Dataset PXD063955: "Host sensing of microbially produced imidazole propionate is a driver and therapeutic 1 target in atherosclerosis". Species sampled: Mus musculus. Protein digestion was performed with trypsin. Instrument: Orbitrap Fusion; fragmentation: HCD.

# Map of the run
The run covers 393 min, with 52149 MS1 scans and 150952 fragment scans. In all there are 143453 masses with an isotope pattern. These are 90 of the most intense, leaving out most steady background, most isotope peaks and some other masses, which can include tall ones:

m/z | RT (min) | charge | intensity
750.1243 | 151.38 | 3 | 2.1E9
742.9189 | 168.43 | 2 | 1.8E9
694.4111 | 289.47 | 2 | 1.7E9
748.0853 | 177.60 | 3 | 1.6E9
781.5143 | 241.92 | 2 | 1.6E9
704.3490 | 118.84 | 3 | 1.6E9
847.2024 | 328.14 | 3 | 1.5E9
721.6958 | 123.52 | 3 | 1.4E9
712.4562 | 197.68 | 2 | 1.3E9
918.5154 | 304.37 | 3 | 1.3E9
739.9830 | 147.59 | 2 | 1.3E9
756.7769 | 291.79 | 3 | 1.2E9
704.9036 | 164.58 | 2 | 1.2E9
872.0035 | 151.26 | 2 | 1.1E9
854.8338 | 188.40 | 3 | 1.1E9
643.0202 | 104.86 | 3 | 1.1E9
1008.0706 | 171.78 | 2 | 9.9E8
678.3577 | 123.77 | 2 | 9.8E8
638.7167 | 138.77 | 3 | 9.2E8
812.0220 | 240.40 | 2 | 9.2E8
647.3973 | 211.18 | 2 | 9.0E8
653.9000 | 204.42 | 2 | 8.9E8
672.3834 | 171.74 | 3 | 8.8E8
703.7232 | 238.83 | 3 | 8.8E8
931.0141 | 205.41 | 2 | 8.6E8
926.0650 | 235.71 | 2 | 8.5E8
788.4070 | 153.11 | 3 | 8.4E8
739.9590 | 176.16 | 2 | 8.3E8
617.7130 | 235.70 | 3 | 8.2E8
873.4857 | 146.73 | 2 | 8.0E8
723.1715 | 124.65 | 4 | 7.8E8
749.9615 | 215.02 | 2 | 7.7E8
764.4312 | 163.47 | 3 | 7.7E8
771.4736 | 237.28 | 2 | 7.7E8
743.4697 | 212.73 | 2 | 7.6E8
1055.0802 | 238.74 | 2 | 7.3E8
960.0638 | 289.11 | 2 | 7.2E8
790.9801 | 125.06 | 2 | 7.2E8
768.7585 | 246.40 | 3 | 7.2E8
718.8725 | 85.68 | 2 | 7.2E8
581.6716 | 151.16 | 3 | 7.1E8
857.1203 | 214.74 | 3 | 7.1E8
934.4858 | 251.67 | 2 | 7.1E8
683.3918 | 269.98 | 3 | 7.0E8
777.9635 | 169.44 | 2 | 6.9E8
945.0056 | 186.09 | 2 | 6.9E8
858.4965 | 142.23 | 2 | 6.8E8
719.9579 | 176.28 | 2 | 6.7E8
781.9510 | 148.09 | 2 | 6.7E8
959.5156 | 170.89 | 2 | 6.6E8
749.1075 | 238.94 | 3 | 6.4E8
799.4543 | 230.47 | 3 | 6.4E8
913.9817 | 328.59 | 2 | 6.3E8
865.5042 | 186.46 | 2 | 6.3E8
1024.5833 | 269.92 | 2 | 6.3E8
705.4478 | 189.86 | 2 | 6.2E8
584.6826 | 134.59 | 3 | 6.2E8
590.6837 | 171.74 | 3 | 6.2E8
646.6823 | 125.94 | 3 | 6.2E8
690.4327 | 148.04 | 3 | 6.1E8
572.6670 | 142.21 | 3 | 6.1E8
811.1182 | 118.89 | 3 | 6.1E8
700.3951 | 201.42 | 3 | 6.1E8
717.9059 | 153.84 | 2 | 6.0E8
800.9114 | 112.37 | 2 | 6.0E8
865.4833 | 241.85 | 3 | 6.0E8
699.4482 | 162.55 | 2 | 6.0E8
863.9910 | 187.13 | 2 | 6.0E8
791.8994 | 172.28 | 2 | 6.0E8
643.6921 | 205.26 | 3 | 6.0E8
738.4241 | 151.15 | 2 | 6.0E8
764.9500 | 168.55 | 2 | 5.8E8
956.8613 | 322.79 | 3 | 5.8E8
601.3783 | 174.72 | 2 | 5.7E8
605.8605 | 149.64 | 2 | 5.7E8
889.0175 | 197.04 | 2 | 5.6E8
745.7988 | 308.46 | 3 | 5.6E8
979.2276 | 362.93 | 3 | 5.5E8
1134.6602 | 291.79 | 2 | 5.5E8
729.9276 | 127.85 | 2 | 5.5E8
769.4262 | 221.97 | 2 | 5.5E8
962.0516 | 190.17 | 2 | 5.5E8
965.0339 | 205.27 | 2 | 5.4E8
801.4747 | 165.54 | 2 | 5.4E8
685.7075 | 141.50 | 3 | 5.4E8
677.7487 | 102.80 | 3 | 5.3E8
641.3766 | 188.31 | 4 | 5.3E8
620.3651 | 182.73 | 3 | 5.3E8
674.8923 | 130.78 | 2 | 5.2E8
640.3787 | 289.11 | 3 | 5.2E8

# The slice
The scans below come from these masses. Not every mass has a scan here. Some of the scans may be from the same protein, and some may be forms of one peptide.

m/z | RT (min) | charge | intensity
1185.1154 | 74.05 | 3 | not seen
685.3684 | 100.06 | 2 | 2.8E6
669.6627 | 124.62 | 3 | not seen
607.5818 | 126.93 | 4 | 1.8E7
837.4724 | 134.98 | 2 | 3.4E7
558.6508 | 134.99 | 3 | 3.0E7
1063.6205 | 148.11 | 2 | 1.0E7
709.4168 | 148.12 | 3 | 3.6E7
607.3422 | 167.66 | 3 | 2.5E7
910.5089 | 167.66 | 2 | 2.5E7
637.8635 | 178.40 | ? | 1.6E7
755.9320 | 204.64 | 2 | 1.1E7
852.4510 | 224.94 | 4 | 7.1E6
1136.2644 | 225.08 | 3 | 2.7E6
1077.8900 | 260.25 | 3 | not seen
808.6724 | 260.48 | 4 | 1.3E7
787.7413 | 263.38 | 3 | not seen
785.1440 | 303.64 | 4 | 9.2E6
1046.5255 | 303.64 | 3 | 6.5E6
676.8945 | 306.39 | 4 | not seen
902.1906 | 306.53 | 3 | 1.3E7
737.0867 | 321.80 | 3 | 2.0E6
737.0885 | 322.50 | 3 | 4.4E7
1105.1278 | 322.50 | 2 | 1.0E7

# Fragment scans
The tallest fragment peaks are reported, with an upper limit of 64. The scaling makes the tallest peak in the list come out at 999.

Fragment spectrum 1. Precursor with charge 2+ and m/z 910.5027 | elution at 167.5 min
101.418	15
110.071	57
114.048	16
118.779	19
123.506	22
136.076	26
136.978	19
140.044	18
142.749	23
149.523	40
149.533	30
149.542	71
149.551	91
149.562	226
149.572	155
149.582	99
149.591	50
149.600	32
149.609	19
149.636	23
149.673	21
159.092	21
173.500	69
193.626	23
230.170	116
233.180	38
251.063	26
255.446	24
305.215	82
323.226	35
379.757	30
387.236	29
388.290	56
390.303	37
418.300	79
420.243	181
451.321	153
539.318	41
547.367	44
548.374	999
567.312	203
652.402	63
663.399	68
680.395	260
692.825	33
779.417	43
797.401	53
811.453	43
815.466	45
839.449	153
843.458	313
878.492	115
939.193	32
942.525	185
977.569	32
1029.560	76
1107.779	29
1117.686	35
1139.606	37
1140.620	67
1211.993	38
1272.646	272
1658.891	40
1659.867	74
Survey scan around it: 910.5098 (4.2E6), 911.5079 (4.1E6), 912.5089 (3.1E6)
Leading candidate: [+304.2071]-DFIYVSQDPK[+304.2071], high
From: Trifunctional enzyme subunit beta, mitochondrial (Hadhb, Q99JY0)
Ion assignments:
451.321,y1 +K[+304.2071]
548.374,y2 +P
663.399,y3 +D
878.492,y5 +SQ
977.569,y6 +V
1140.620,y7 +Y
420.243,b1 +[+304.2071]-D
567.312,b2 +F
680.395,b3 +I
843.458,b4 +Y
942.525,b5 +V
1029.560,b6 +S
1272.646,b8 +QD
1139.606,b7-H2O
539.318,a2
652.402,a3
815.466,a4
136.076,imm Y
305.215,tag ion

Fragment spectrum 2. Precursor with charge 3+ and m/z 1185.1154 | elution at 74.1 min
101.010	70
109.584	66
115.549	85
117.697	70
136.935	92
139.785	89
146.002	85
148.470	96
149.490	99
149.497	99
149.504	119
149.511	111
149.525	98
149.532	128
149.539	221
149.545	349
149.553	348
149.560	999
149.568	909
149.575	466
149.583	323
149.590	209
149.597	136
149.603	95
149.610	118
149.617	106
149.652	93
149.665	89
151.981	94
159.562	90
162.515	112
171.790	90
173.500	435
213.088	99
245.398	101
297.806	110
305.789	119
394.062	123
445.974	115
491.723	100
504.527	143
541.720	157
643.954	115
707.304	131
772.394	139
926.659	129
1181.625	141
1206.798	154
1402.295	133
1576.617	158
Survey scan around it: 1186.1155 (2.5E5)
Leading candidate: no confident match

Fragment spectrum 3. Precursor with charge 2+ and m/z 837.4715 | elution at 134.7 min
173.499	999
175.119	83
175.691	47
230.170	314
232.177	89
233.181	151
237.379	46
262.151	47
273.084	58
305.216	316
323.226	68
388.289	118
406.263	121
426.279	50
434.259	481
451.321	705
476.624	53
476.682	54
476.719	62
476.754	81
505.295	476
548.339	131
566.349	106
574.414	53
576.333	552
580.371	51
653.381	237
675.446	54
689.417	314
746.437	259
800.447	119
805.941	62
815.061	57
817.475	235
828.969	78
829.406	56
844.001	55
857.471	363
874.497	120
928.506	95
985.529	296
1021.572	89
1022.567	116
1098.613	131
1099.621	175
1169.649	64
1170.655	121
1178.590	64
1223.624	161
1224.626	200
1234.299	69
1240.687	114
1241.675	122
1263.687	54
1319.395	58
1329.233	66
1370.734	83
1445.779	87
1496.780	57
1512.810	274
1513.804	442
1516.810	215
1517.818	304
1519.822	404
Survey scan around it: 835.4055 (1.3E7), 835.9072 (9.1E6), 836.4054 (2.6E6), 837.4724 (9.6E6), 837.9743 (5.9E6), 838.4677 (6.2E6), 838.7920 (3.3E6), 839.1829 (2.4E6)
Leading candidate: [+304.2071]-EAALGAGFSDK[+304.2071], very high
From: Trifunctional enzyme subunit beta, mitochondrial (Hadhb, Q99JY0)
Ion assignments:
451.321,y1 +K[+304.2071]
566.349,y2 +D
653.381,y3 +S
800.447,y4 +F
857.471,y5 +G
928.506,y6 +A
985.529,y7 +G
1098.613,y8 +L
1169.649,y9 +A
1240.687,y10 +A
434.259,b1 +[+304.2071]-E
505.295,b2 +A
576.333,b3 +A
689.417,b4 +L
746.437,b5 +G
817.475,b6 +A
874.497,b7 +G
1021.572,b8 +F
1223.624,b10 +SD
406.263,a1
548.339,a3
305.216,tag ion
1099.621,y8 M+1
1224.626,b10 M+1

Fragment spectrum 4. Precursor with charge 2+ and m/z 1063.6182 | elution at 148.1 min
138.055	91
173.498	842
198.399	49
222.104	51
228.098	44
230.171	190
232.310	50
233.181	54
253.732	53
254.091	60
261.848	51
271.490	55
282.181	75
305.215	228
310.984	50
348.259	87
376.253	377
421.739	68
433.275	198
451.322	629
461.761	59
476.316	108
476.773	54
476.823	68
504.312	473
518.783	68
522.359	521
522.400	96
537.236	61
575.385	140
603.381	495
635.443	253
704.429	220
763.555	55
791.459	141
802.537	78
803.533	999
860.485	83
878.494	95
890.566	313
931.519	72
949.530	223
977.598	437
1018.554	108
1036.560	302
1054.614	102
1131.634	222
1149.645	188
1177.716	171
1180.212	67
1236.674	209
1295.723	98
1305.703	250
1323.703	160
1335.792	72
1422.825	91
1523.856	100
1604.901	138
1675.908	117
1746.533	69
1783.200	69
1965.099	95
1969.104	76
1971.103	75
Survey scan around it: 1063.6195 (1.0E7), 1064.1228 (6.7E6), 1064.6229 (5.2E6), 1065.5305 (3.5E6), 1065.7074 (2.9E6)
Leading candidate: [+304.2071]-AGAVTSSASLSSPALAK[+304.2071], very high
From: Treacle protein (Tcof1, O08784)
Ion assignments:
451.322,y1 +K[+304.2071]
522.359,y2 +A
635.443,y3 +L
803.533,y5 +PA
890.566,y6 +S
977.598,y7 +S
1177.716,y9 +SL
1335.792,y11 +SA
1422.825,y12 +S
1523.856,y13 +T
376.253,b1 +[+304.2071]-A
433.275,b2 +G
504.312,b3 +A
603.381,b4 +V
704.429,b5 +T
791.459,b6 +S
878.494,b7 +S
949.530,b8 +A
1036.560,b9 +S
1149.645,b10 +L
1236.674,b11 +S
1323.703,b12 +S
1604.901,b15 +PAL
860.485,b7-H2O
931.519,b8-H2O
1018.554,b9-H2O
1131.634,b10-H2O
1305.703,b12-H2O
348.259,a1
476.316,a3
575.385,a4
1295.723,a12
1054.614,prec-H2O++
282.181,int PAL
305.215,tag ion

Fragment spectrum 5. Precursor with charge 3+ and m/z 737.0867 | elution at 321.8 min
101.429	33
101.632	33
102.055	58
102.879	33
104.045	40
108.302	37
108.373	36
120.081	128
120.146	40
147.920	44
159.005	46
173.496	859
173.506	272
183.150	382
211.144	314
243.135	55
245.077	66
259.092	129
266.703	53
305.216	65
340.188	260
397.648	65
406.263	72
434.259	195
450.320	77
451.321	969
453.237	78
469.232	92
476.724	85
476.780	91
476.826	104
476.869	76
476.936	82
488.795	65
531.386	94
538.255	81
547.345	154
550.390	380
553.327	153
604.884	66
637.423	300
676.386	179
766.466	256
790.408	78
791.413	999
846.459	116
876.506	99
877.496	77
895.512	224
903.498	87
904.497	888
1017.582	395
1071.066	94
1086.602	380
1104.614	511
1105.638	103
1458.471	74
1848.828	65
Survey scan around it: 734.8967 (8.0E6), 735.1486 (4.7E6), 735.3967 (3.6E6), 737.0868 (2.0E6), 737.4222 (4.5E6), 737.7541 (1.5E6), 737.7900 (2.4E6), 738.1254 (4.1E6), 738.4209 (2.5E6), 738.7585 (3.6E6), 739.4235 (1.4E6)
Leading candidate: [+304.2071]-ELEDLLSPLEESVK[+304.2071], very high
From: Nuclear pore glycoprotein p62 (Nup62, Q63850)
Ion assignments:
451.321,y1 +K[+304.2071]
550.390,y2 +V
637.423,y3 +S
766.466,y4 +E
895.512,y5 +E
1105.638,y7 +PL
553.327,y7++
434.259,b1 +[+304.2071]-E
547.345,b2 +L
676.386,b3 +E
791.413,b4 +D
904.497,b5 +L
1017.582,b6 +L
1104.614,b7 +S
877.496,y5-H2O
1086.602,b7-H2O
406.263,a1
876.506,a5
183.150,int PL-CO
211.144,int PL
243.135,int LE
245.077,int ED
259.092,int EE
340.188,int PLE
469.232,int PLEE
102.055,imm E
305.216,tag ion

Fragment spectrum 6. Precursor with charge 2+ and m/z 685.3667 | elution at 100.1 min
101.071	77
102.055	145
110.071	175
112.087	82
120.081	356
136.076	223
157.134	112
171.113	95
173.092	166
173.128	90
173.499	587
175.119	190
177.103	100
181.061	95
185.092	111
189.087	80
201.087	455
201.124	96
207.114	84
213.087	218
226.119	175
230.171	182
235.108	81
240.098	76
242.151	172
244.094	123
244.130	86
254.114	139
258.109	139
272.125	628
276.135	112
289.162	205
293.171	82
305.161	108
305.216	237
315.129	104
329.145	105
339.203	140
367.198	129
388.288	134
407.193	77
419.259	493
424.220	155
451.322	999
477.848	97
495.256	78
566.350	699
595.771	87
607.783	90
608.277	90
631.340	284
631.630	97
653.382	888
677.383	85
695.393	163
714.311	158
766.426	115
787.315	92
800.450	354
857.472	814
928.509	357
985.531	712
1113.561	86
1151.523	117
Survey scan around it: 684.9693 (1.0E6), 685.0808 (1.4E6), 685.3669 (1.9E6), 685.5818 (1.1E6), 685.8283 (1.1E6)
Compared with scan 3, this peptide measures about 304.21 Da lighter. Recurring here: scan 3's y1, y2, y3, y4, y5, y6 and y7. Shifted by that mass: that scan's b2 to 201.087, b3 to 272.125.
Leading candidate: EAALGAGFSDK[+304.2071], very high
From: Trifunctional enzyme subunit beta, mitochondrial (Hadhb, Q99JY0)
Ion assignments:
451.322,y1 +K[+304.2071]
566.350,y2 +D
653.382,y3 +S
800.450,y4 +F
857.472,y5 +G
928.509,y6 +A
985.531,y7 +G
201.087,b2 +EA
272.125,b3 +A
254.114,b3-H2O
367.198,b4-H2O
424.220,b5-H2O
495.256,b6-H2O
102.055,a1
173.092,a2
244.130,a3
171.113,int LG
207.114,int FS-CO
235.108,int FS
242.151,int ALG
276.135,int AGF
120.081,imm F
305.216,tag ion

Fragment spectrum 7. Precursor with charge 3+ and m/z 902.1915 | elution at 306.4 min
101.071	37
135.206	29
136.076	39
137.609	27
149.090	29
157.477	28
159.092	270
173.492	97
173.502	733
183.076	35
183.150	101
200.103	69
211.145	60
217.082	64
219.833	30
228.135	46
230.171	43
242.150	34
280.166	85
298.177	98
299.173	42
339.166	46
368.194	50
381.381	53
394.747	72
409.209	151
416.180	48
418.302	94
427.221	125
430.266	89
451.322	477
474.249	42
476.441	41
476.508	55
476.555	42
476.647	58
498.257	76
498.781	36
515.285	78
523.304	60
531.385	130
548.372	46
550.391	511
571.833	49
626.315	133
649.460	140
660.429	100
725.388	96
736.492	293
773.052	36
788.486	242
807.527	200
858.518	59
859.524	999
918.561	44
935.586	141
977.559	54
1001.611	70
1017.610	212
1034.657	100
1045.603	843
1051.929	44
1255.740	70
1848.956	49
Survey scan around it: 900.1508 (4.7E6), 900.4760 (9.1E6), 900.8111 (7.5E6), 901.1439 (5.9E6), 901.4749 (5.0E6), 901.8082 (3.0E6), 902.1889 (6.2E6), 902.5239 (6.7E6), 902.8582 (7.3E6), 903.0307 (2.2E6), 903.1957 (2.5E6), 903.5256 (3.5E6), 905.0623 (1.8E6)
Leading candidate: [+304.2071]-LLEQAWPLSEAQVQASVVK[+304.2071], very high
From: Treacle protein (Tcof1, O08784)
Ion assignments:
451.322,y1 +K[+304.2071]
550.391,y2 +V
649.460,y3 +V
736.492,y4 +S
807.527,y5 +A
935.586,y6 +Q
1034.657,y7 +V
418.302,b1 +[+304.2071]-L
531.385,b2 +L
660.429,b3 +E
788.486,b4 +Q
859.524,b5 +A
1045.603,b6 +W
1255.740,b8 +PL
918.561,y6-NH3
1017.610,a6
183.150,int PL-CO
200.103,int QA
211.145,int PL
217.082,int SE
228.135,int QV
280.166,int PLS-H2O
298.177,int PLS
299.173,int AQV
416.180,int SEAQ
427.221,int PLSE
498.257,int PLSEA
626.315,int PLSEAQ
101.071,imm Q
159.092,imm W

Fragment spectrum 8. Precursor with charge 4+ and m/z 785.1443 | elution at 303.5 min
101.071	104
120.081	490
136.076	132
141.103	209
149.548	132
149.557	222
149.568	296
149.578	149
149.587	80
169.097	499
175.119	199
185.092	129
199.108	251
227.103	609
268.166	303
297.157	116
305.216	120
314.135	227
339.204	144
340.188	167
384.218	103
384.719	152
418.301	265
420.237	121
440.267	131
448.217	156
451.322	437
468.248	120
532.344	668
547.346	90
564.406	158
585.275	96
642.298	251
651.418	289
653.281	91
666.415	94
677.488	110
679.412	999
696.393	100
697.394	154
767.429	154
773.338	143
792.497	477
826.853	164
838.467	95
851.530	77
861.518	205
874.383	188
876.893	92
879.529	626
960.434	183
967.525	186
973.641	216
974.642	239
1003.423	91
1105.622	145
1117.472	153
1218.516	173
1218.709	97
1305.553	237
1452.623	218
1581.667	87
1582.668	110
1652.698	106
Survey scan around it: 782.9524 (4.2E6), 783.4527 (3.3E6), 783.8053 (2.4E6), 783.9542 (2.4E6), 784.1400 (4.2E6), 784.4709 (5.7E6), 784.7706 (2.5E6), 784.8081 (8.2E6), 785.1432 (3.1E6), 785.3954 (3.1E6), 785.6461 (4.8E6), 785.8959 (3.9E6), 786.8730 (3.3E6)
Leading candidate: [+304.2071]-LNFLSPELPAVAEFSTNETMGHSADR, very high
From: Trifunctional enzyme subunit beta, mitochondrial (Hadhb, Q99JY0)
Ion assignments:
175.119,y1 +R
448.217,y4 +SAD
585.275,y5 +H
642.298,y6 +G
773.338,y7 +M
874.383,y8 +T
1003.423,y9 +E
1117.472,y10 +N
1218.516,y11 +T
1305.553,y12 +S
653.281,y12++
1452.623,y13 +F
1581.667,y14 +E
1652.698,y15 +A
826.853,y15++
960.434,y18++ +PAV
418.301,b1 +[+304.2071]-L
532.344,b2 +N
679.412,b3 +F
792.497,b4 +L
879.529,b5 +S
1105.622,b7 +PE
1218.709,b8 +L
861.518,b5-H2O
651.418,a3
851.530,a5
141.103,int PA-CO
169.097,int PA
185.092,int SP
199.108,int PE-CO
227.103,int PE
268.166,int PAV
314.135,int SPE
339.204,int PAVA
340.188,int PEL
468.248,int PAVAE
120.081,imm F
305.216,tag ion
1582.668,y14 M+1
Likely interfering peptide: [+304.2071]-EYVAAQLGQLPAQLLK[+304.2071] (3+, m/z 784.14): y1 451.322, y2 564.406, y3 677.488, b3 696.393, b4 767.429, b5 838.467, y6 973.641

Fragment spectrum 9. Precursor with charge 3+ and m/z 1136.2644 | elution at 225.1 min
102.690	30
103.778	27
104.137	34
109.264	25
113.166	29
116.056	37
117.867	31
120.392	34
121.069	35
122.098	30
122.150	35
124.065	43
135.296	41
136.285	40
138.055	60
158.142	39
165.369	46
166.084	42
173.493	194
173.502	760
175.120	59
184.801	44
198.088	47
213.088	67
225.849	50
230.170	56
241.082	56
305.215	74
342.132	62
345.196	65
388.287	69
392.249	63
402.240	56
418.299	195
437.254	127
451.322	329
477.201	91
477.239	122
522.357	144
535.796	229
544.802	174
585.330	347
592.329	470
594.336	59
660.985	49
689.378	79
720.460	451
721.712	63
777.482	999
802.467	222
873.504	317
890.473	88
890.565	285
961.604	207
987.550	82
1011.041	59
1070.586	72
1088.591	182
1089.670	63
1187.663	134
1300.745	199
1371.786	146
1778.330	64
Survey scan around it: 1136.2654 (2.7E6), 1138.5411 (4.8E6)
Leading candidate: [+304.2071]-SAEPLANTVLASETEEEGNAQALGPTAK[+304.2071], very high
From: Treacle protein (Tcof1, O08784)
Ion assignments:
451.322,y1 +K[+304.2071]
522.357,y2 +A
720.460,y4 +PT
777.482,y5 +G
890.565,y6 +L
961.604,y7 +A
1089.670,y8 +Q
392.249,b1 +[+304.2071]-S
592.329,b3 +AE
689.378,b4 +P
802.467,b5 +L
873.504,b6 +A
987.550,b7 +N
1088.591,b8 +T
1187.663,b9 +V
1300.745,b10 +L
1371.786,b11 +A
1070.586,b8-H2O
305.215,tag ion

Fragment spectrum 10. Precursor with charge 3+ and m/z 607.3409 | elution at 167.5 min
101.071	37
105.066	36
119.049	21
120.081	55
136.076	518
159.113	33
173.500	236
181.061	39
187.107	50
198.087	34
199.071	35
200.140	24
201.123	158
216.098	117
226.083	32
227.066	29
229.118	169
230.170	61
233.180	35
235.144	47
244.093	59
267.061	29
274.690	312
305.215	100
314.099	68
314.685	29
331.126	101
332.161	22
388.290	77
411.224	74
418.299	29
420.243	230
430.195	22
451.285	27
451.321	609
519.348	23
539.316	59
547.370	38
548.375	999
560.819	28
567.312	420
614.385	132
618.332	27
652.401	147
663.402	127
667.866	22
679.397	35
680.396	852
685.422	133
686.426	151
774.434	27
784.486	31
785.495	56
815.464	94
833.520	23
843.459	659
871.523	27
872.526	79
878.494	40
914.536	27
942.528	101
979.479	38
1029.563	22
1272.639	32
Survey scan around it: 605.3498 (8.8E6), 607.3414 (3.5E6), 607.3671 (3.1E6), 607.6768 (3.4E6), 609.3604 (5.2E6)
Same neutral mass as scan 1, at another charge and at about the same time. Recurring here: that scan's b4, b5, b6, b8, y1, y2, y3 and y5.
Leading candidate: [+304.2071]-DFIYVSQDPK[+304.2071], very high
From: Trifunctional enzyme subunit beta, mitochondrial (Hadhb, Q99JY0)
Ion assignments:
451.321,y1 +K[+304.2071]
548.375,y2 +P
274.690,y2++
663.402,y3 +D
878.494,y5 +SQ
420.243,b1 +[+304.2071]-D
567.312,b2 +F
680.396,b3 +I
843.459,b4 +Y
942.528,b5 +V
1029.563,b6 +S
1272.639,b8 +QD
774.434,y4-NH3
539.316,a2
652.401,a3
815.464,a4
914.536,a5
159.113,int VS-CO
187.107,int VS
198.087,int SQ-H2O
216.098,int SQ
244.093,int QD
331.126,int SQD
430.195,int VSQD
101.071,imm Q
120.081,imm F
136.076,imm Y
305.215,tag ion

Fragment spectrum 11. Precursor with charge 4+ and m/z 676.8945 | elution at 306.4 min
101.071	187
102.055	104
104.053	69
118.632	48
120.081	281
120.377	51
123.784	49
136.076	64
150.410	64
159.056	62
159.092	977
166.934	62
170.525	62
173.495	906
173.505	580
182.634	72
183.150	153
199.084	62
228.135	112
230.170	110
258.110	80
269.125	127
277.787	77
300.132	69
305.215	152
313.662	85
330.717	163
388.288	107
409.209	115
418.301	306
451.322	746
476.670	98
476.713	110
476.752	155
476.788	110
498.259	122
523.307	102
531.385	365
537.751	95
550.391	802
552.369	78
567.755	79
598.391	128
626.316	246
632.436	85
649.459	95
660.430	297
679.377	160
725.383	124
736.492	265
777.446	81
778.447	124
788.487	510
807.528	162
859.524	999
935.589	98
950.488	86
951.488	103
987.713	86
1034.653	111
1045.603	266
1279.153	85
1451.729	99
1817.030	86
Same neutral mass as scan 7, at another charge and at about the same time. Shared peaks include that scan's b6, y1, y2, y3, y4, y5, y6 and y7.
Leading candidate: [+304.2071]-LLEQAWPLSEAQVQASVVK[+304.2071], very high
From: Treacle protein (Tcof1, O08784)
Ion assignments:
451.322,y1 +K[+304.2071]
550.391,y2 +V
649.459,y3 +V
736.492,y4 +S
807.528,y5 +A
935.589,y6 +Q
1034.653,y7 +V
418.301,b1 +[+304.2071]-L
531.385,b2 +L
660.430,b3 +E
788.487,b4 +Q
859.524,b5 +A
1045.603,b6 +W
632.436,a3
228.135,int QV
258.110,int EQ
498.259,int PLSEA
626.316,int PLSEAQ
101.071,imm Q
102.055,imm E
159.092,imm W
305.215,tag ion

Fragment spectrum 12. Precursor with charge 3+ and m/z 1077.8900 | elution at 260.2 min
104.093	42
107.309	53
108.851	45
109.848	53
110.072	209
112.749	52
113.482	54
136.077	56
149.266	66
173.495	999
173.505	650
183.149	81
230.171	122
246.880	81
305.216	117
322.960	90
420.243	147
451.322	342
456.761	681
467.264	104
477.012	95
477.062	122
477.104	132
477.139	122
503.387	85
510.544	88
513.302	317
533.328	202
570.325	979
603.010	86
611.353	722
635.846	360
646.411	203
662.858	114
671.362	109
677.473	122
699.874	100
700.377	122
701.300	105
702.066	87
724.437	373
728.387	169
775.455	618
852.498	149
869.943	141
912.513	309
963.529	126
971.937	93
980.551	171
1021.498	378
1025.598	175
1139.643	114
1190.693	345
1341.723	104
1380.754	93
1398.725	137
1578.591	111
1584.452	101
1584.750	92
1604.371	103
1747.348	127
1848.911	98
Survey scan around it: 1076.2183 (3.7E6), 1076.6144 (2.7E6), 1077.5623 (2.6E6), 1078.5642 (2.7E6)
Leading candidate: [+304.2071]-DIIEHLNMAGGPADTSDPLQQIC[+57.0215]K[+304.2071], very high
From: Nuclear pore glycoprotein p62 (Nup62, Q63850)
Ion assignments:
451.322,y1 +K[+304.2071]
611.353,y2 +C[+57.0215]
724.437,y3 +I
852.498,y4 +Q
980.551,y5 +Q
1190.693,y7 +PL
420.243,b1 +[+304.2071]-D
533.328,b2 +I
646.411,b3 +I
775.455,b4 +E
912.513,b5 +H
456.761,b5++
1025.598,b6 +L
513.302,b6++
1139.643,b7 +N
570.325,b7++
635.846,b8++ +M
1341.723,b9 +A
671.362,b9++
699.874,b10++ +G
728.387,b11++ +G
869.943,b14++ +PAD
1021.498,b17++ +TSD
963.529,y5-NH3
467.264,int PLQQ
110.072,imm H
305.216,tag ion
700.377,b10++ M+1

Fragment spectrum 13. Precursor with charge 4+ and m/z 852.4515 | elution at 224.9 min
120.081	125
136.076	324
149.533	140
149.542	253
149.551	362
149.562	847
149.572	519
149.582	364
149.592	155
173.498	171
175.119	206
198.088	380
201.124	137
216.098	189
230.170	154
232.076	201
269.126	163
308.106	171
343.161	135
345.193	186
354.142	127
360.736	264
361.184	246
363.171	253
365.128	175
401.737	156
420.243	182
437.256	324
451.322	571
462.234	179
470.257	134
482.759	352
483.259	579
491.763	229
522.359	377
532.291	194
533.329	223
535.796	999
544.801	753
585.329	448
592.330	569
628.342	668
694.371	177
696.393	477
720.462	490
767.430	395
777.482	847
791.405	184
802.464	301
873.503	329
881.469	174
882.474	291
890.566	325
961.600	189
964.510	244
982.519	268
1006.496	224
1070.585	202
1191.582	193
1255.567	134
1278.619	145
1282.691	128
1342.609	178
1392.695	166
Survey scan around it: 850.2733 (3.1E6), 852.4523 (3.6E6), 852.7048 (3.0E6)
Same neutral mass as scan 9, at another charge and at about the same time. The peaks in common include scan 9's b5, b6, y1, y2, y4, y5, y6 and y7.
Leading candidate: [+304.2071]-SAEPLANTVLASETEEEGNAQALGPTAK[+304.2071], high
From: Treacle protein (Tcof1, O08784)
Ion assignments:
451.322,y1 +K[+304.2071]
522.359,y2 +A
720.462,y4 +PT
360.736,y4++
777.482,y5 +G
890.566,y6 +L
961.600,y7 +A
592.330,b3 +[+304.2071]-SAE
802.464,b5 +PL
873.503,b6 +A
1070.585,b8-H2O

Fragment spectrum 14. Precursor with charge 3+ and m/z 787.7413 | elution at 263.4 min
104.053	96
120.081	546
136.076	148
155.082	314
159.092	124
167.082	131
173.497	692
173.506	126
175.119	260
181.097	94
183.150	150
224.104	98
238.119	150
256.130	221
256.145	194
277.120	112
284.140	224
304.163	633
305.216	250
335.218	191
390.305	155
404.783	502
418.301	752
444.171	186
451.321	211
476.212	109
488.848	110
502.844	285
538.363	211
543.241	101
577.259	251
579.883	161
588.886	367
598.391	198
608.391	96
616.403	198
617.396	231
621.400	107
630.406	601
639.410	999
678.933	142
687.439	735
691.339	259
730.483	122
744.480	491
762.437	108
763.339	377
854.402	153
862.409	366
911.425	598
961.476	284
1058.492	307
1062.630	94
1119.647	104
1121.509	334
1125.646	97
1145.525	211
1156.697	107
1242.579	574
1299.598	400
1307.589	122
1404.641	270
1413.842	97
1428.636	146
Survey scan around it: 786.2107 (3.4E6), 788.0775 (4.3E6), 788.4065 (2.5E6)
Leading candidate: [+304.2071]-LPTAVFEGPSFGYTEQSAR, very high
From: Dystrobrevin alpha (Dtna, Q9D2N4)
Ion assignments:
175.119,y1 +R
691.339,y6
854.402,y7 +Y
911.425,y8 +G
1058.492,y9 +F
1145.525,y10 +S
1242.579,y11 +P
1299.598,y12 +G
1428.636,y13 +E
418.301,b1 +[+304.2071]-L
616.403,b3 +PT
687.439,b4 +A
1062.630,b7 +VFE
1119.647,b8 +G
598.391,b3-H2O
390.305,a1
120.081,imm F
136.076,imm Y
305.216,tag ion

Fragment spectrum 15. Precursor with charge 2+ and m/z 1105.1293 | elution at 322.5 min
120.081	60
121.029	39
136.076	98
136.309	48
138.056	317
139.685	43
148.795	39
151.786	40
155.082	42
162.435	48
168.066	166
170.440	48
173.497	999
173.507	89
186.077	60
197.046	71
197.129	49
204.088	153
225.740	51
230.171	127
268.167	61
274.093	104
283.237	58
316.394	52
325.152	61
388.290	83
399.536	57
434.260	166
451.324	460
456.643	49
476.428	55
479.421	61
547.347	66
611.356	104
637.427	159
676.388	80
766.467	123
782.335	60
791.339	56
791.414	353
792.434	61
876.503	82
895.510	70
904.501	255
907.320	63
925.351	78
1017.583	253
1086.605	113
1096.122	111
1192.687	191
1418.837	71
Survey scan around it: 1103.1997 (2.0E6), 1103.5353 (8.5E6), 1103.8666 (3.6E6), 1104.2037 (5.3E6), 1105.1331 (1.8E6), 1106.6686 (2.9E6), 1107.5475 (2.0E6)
Same neutral mass as scan 5, at another charge. The peaks in common include scan 5's b3, b4, b5, b6, y1, y3, y4 and y5.
Leading candidate: [+304.2071]-ELEDLLSPLEESVK[+304.2071], very high
From: Nuclear pore glycoprotein p62 (Nup62, Q63850)
Ion assignments:
451.324,y1 +K[+304.2071]
637.427,y3 +SV
766.467,y4 +E
895.510,y5 +E
1192.687,y8 +SPL
1418.837,y10 +LL
434.260,b1 +[+304.2071]-E
547.347,b2 +L
676.388,b3 +E
791.414,b4 +D
904.501,b5 +L
1017.583,b6 +L
1086.605,b7-H2O
876.503,a5
1096.122,prec-H2O++

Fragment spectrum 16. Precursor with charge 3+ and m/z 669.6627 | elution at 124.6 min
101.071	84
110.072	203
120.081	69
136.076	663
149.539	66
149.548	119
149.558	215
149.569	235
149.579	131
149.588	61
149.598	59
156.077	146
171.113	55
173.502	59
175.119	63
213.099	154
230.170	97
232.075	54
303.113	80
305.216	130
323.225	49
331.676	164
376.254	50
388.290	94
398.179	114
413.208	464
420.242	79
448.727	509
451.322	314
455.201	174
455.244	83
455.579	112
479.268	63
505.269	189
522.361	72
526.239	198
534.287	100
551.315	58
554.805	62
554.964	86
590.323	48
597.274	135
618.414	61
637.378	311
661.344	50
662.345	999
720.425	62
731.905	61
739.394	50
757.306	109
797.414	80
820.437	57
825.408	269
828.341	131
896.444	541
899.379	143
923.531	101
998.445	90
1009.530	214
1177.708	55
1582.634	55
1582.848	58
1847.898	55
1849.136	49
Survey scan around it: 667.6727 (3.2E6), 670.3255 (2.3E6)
Leading candidate: [+304.2071]-DGGQYALVAAC[+57.0215]AAGGQGH, very high
From: Trifunctional enzyme subunit beta, mitochondrial (Hadhb, Q99JY0)
Ion assignments:
156.077,y1 +H
213.099,y2 +G
398.179,y4 +GQ
455.201,y5 +G
526.239,y6 +A
597.274,y7 +A
757.306,y8 +C[+57.0215]
828.341,y9 +A
899.379,y10 +A
998.445,y11 +V
420.242,b1 +[+304.2071]-D
534.287,b3 +GG
662.345,b4 +Q
825.408,b5 +Y
896.444,b6 +A
1009.530,b7 +L
797.414,a5
171.113,int VA
232.075,int AC[+57.0215]
303.113,int AAC[+57.0215]
101.071,imm Q
110.072,imm H
136.076,imm Y
305.216,tag ion

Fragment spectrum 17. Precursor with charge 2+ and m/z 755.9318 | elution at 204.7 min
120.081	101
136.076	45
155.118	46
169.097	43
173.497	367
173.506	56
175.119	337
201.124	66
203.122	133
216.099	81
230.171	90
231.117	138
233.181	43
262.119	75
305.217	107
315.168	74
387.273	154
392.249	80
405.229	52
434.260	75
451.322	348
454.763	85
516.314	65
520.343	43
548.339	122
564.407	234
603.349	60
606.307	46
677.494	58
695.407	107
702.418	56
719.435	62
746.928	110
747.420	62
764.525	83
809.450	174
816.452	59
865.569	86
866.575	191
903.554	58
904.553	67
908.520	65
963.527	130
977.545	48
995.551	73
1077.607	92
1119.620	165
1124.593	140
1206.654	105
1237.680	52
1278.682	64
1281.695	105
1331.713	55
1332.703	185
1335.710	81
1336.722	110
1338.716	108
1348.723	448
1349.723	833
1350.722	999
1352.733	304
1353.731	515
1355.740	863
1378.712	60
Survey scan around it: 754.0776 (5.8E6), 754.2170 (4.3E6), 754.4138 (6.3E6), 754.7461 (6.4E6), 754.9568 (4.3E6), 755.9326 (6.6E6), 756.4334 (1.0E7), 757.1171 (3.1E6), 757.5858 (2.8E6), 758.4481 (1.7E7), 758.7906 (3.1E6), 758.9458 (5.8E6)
Leading candidate: [+304.2071]-SGVFNVSELVR, very high
From: Nuclear factor 1 B-type (Nfib, P97863)
Ion assignments:
175.119,y1 +R
387.273,y3 +LV
516.314,y4 +E
603.349,y5 +S
702.418,y6 +V
816.452,y7 +N
963.527,y8 +F
1119.620,y10 +GV
392.249,b1 +[+304.2071]-S
548.339,b3 +GV
695.407,b4 +F
809.450,b5 +N
908.520,b6 +V
995.551,b7 +S
1124.593,b8 +E
1237.680,b9 +L
977.545,b7-H2O
520.343,a3
746.928,prec-H2O++
747.420,prec-NH3++
120.081,imm F
305.217,tag ion

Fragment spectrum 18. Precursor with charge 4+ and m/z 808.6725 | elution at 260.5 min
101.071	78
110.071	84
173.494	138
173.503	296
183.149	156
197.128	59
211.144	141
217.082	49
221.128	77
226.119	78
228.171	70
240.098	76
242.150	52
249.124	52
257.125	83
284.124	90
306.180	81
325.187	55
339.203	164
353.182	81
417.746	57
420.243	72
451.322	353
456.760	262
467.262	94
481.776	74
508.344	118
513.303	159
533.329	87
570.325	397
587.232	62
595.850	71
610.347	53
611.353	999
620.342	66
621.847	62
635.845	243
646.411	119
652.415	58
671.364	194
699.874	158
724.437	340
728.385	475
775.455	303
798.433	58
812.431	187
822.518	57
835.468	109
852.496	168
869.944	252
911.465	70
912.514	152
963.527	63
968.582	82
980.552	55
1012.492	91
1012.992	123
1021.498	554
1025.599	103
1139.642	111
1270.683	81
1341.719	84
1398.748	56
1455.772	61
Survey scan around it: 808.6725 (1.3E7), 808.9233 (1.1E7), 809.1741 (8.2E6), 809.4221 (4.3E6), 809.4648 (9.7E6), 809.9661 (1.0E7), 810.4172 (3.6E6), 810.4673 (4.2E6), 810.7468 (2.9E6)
Same neutral mass as scan 12, in a different charge state and at about the same time. Shared peaks include scan 12's b11++, b14++, b17++, y1, y2, y3, y4 and y5.
Leading candidate: [+304.2071]-DIIEHLNMAGGPADTSDPLQQIC[+57.0215]K[+304.2071], very high
From: Nuclear pore glycoprotein p62 (Nup62, Q63850)
Ion assignments:
451.322,y1 +K[+304.2071]
611.353,y2 +C[+57.0215]
306.180,y2++
724.437,y3 +I
852.496,y4 +Q
980.552,y5 +Q
595.850,y7++ +PL
420.243,b1 +[+304.2071]-D
533.329,b2 +I
646.411,b3 +I
775.455,b4 +E
912.514,b5 +H
456.760,b5++
1025.599,b6 +L
513.303,b6++
1139.642,b7 +N
570.325,b7++
1270.683,b8 +M
635.845,b8++
1341.719,b9 +A
671.364,b9++
1398.748,b10 +G
699.874,b10++
1455.772,b11 +G
728.385,b11++
812.431,b13++ +PA
869.944,b14++ +D
1021.498,b17++ +TSD
835.468,y4-NH3
963.527,y5-NH3
911.465,b15-H2O++
1012.492,b17-H2O++
1012.992,b17-NH3++
183.149,int PL-CO
211.144,int PL
217.082,int DT
226.119,int GPA
242.150,int LQ
257.125,int QQ
284.124,int PAD
339.203,int PLQ
467.262,int PLQQ
587.232,int PADTSD
101.071,imm Q
110.071,imm H

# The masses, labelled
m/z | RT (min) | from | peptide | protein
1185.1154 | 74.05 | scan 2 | not assigned | -
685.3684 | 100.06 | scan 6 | EAALGAGFSDK[+304.2071] | Hadhb
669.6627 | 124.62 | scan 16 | [+304.2071]-DGGQYALVAAC[+57.0215]AAGGQGH | Hadhb
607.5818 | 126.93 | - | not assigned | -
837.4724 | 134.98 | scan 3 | [+304.2071]-EAALGAGFSDK[+304.2071] | Hadhb
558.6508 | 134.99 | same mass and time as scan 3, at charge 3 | [+304.2071]-EAALGAGFSDK[+304.2071] | Hadhb
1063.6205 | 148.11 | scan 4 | [+304.2071]-AGAVTSSASLSSPALAK[+304.2071] | Tcof1
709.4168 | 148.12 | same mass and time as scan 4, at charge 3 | [+304.2071]-AGAVTSSASLSSPALAK[+304.2071] | Tcof1
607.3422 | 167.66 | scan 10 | [+304.2071]-DFIYVSQDPK[+304.2071] | Hadhb
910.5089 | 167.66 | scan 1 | [+304.2071]-DFIYVSQDPK[+304.2071] | Hadhb
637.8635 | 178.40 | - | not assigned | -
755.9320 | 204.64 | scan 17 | [+304.2071]-SGVFNVSELVR | Nfib
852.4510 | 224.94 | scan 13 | [+304.2071]-SAEPLANTVLASETEEEGNAQALGPTAK[+304.2071] | Tcof1
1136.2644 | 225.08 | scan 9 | [+304.2071]-SAEPLANTVLASETEEEGNAQALGPTAK[+304.2071] | Tcof1
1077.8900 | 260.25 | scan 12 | [+304.2071]-DIIEHLNMAGGPADTSDPLQQIC[+57.0215]K[+304.2071] | Nup62
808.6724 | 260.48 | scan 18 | [+304.2071]-DIIEHLNMAGGPADTSDPLQQIC[+57.0215]K[+304.2071] | Nup62
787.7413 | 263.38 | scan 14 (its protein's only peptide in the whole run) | [+304.2071]-LPTAVFEGPSFGYTEQSAR | Dtna (rests on one peptide)
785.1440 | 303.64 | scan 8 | [+304.2071]-LNFLSPELPAVAEFSTNETMGHSADR | Hadhb
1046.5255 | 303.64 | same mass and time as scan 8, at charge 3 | [+304.2071]-LNFLSPELPAVAEFSTNETMGHSADR | Hadhb
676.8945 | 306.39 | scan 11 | [+304.2071]-LLEQAWPLSEAQVQASVVK[+304.2071] | Tcof1
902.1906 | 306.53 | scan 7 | [+304.2071]-LLEQAWPLSEAQVQASVVK[+304.2071] | Tcof1
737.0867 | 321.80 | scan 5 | [+304.2071]-ELEDLLSPLEESVK[+304.2071] | Nup62
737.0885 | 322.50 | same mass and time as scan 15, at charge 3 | [+304.2071]-ELEDLLSPLEESVK[+304.2071] | Nup62
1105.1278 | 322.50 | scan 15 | [+304.2071]-ELEDLLSPLEESVK[+304.2071] | Nup62

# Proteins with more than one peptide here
- Scans 1, 3, 6, 8, 10 and 16: 4 peptides of Trifunctional enzyme subunit beta, mitochondrial (Hadhb, Q99JY0). These scans cover residues 119-129, 205-230, 340-349 and 449-466 of its 475 residues.
- Scans 4, 7, 9, 11 and 13: 3 peptides of Treacle protein (Tcof1, O08784). These scans cover residues 158-185, 582-598 and 1143-1161 of its 1320 residues.
- Scans 5, 12, 15 and 18: 2 peptides of Nuclear pore glycoprotein p62 (Nup62, Q63850). These scans cover residues 406-419 and 457-480 of its 526 residues.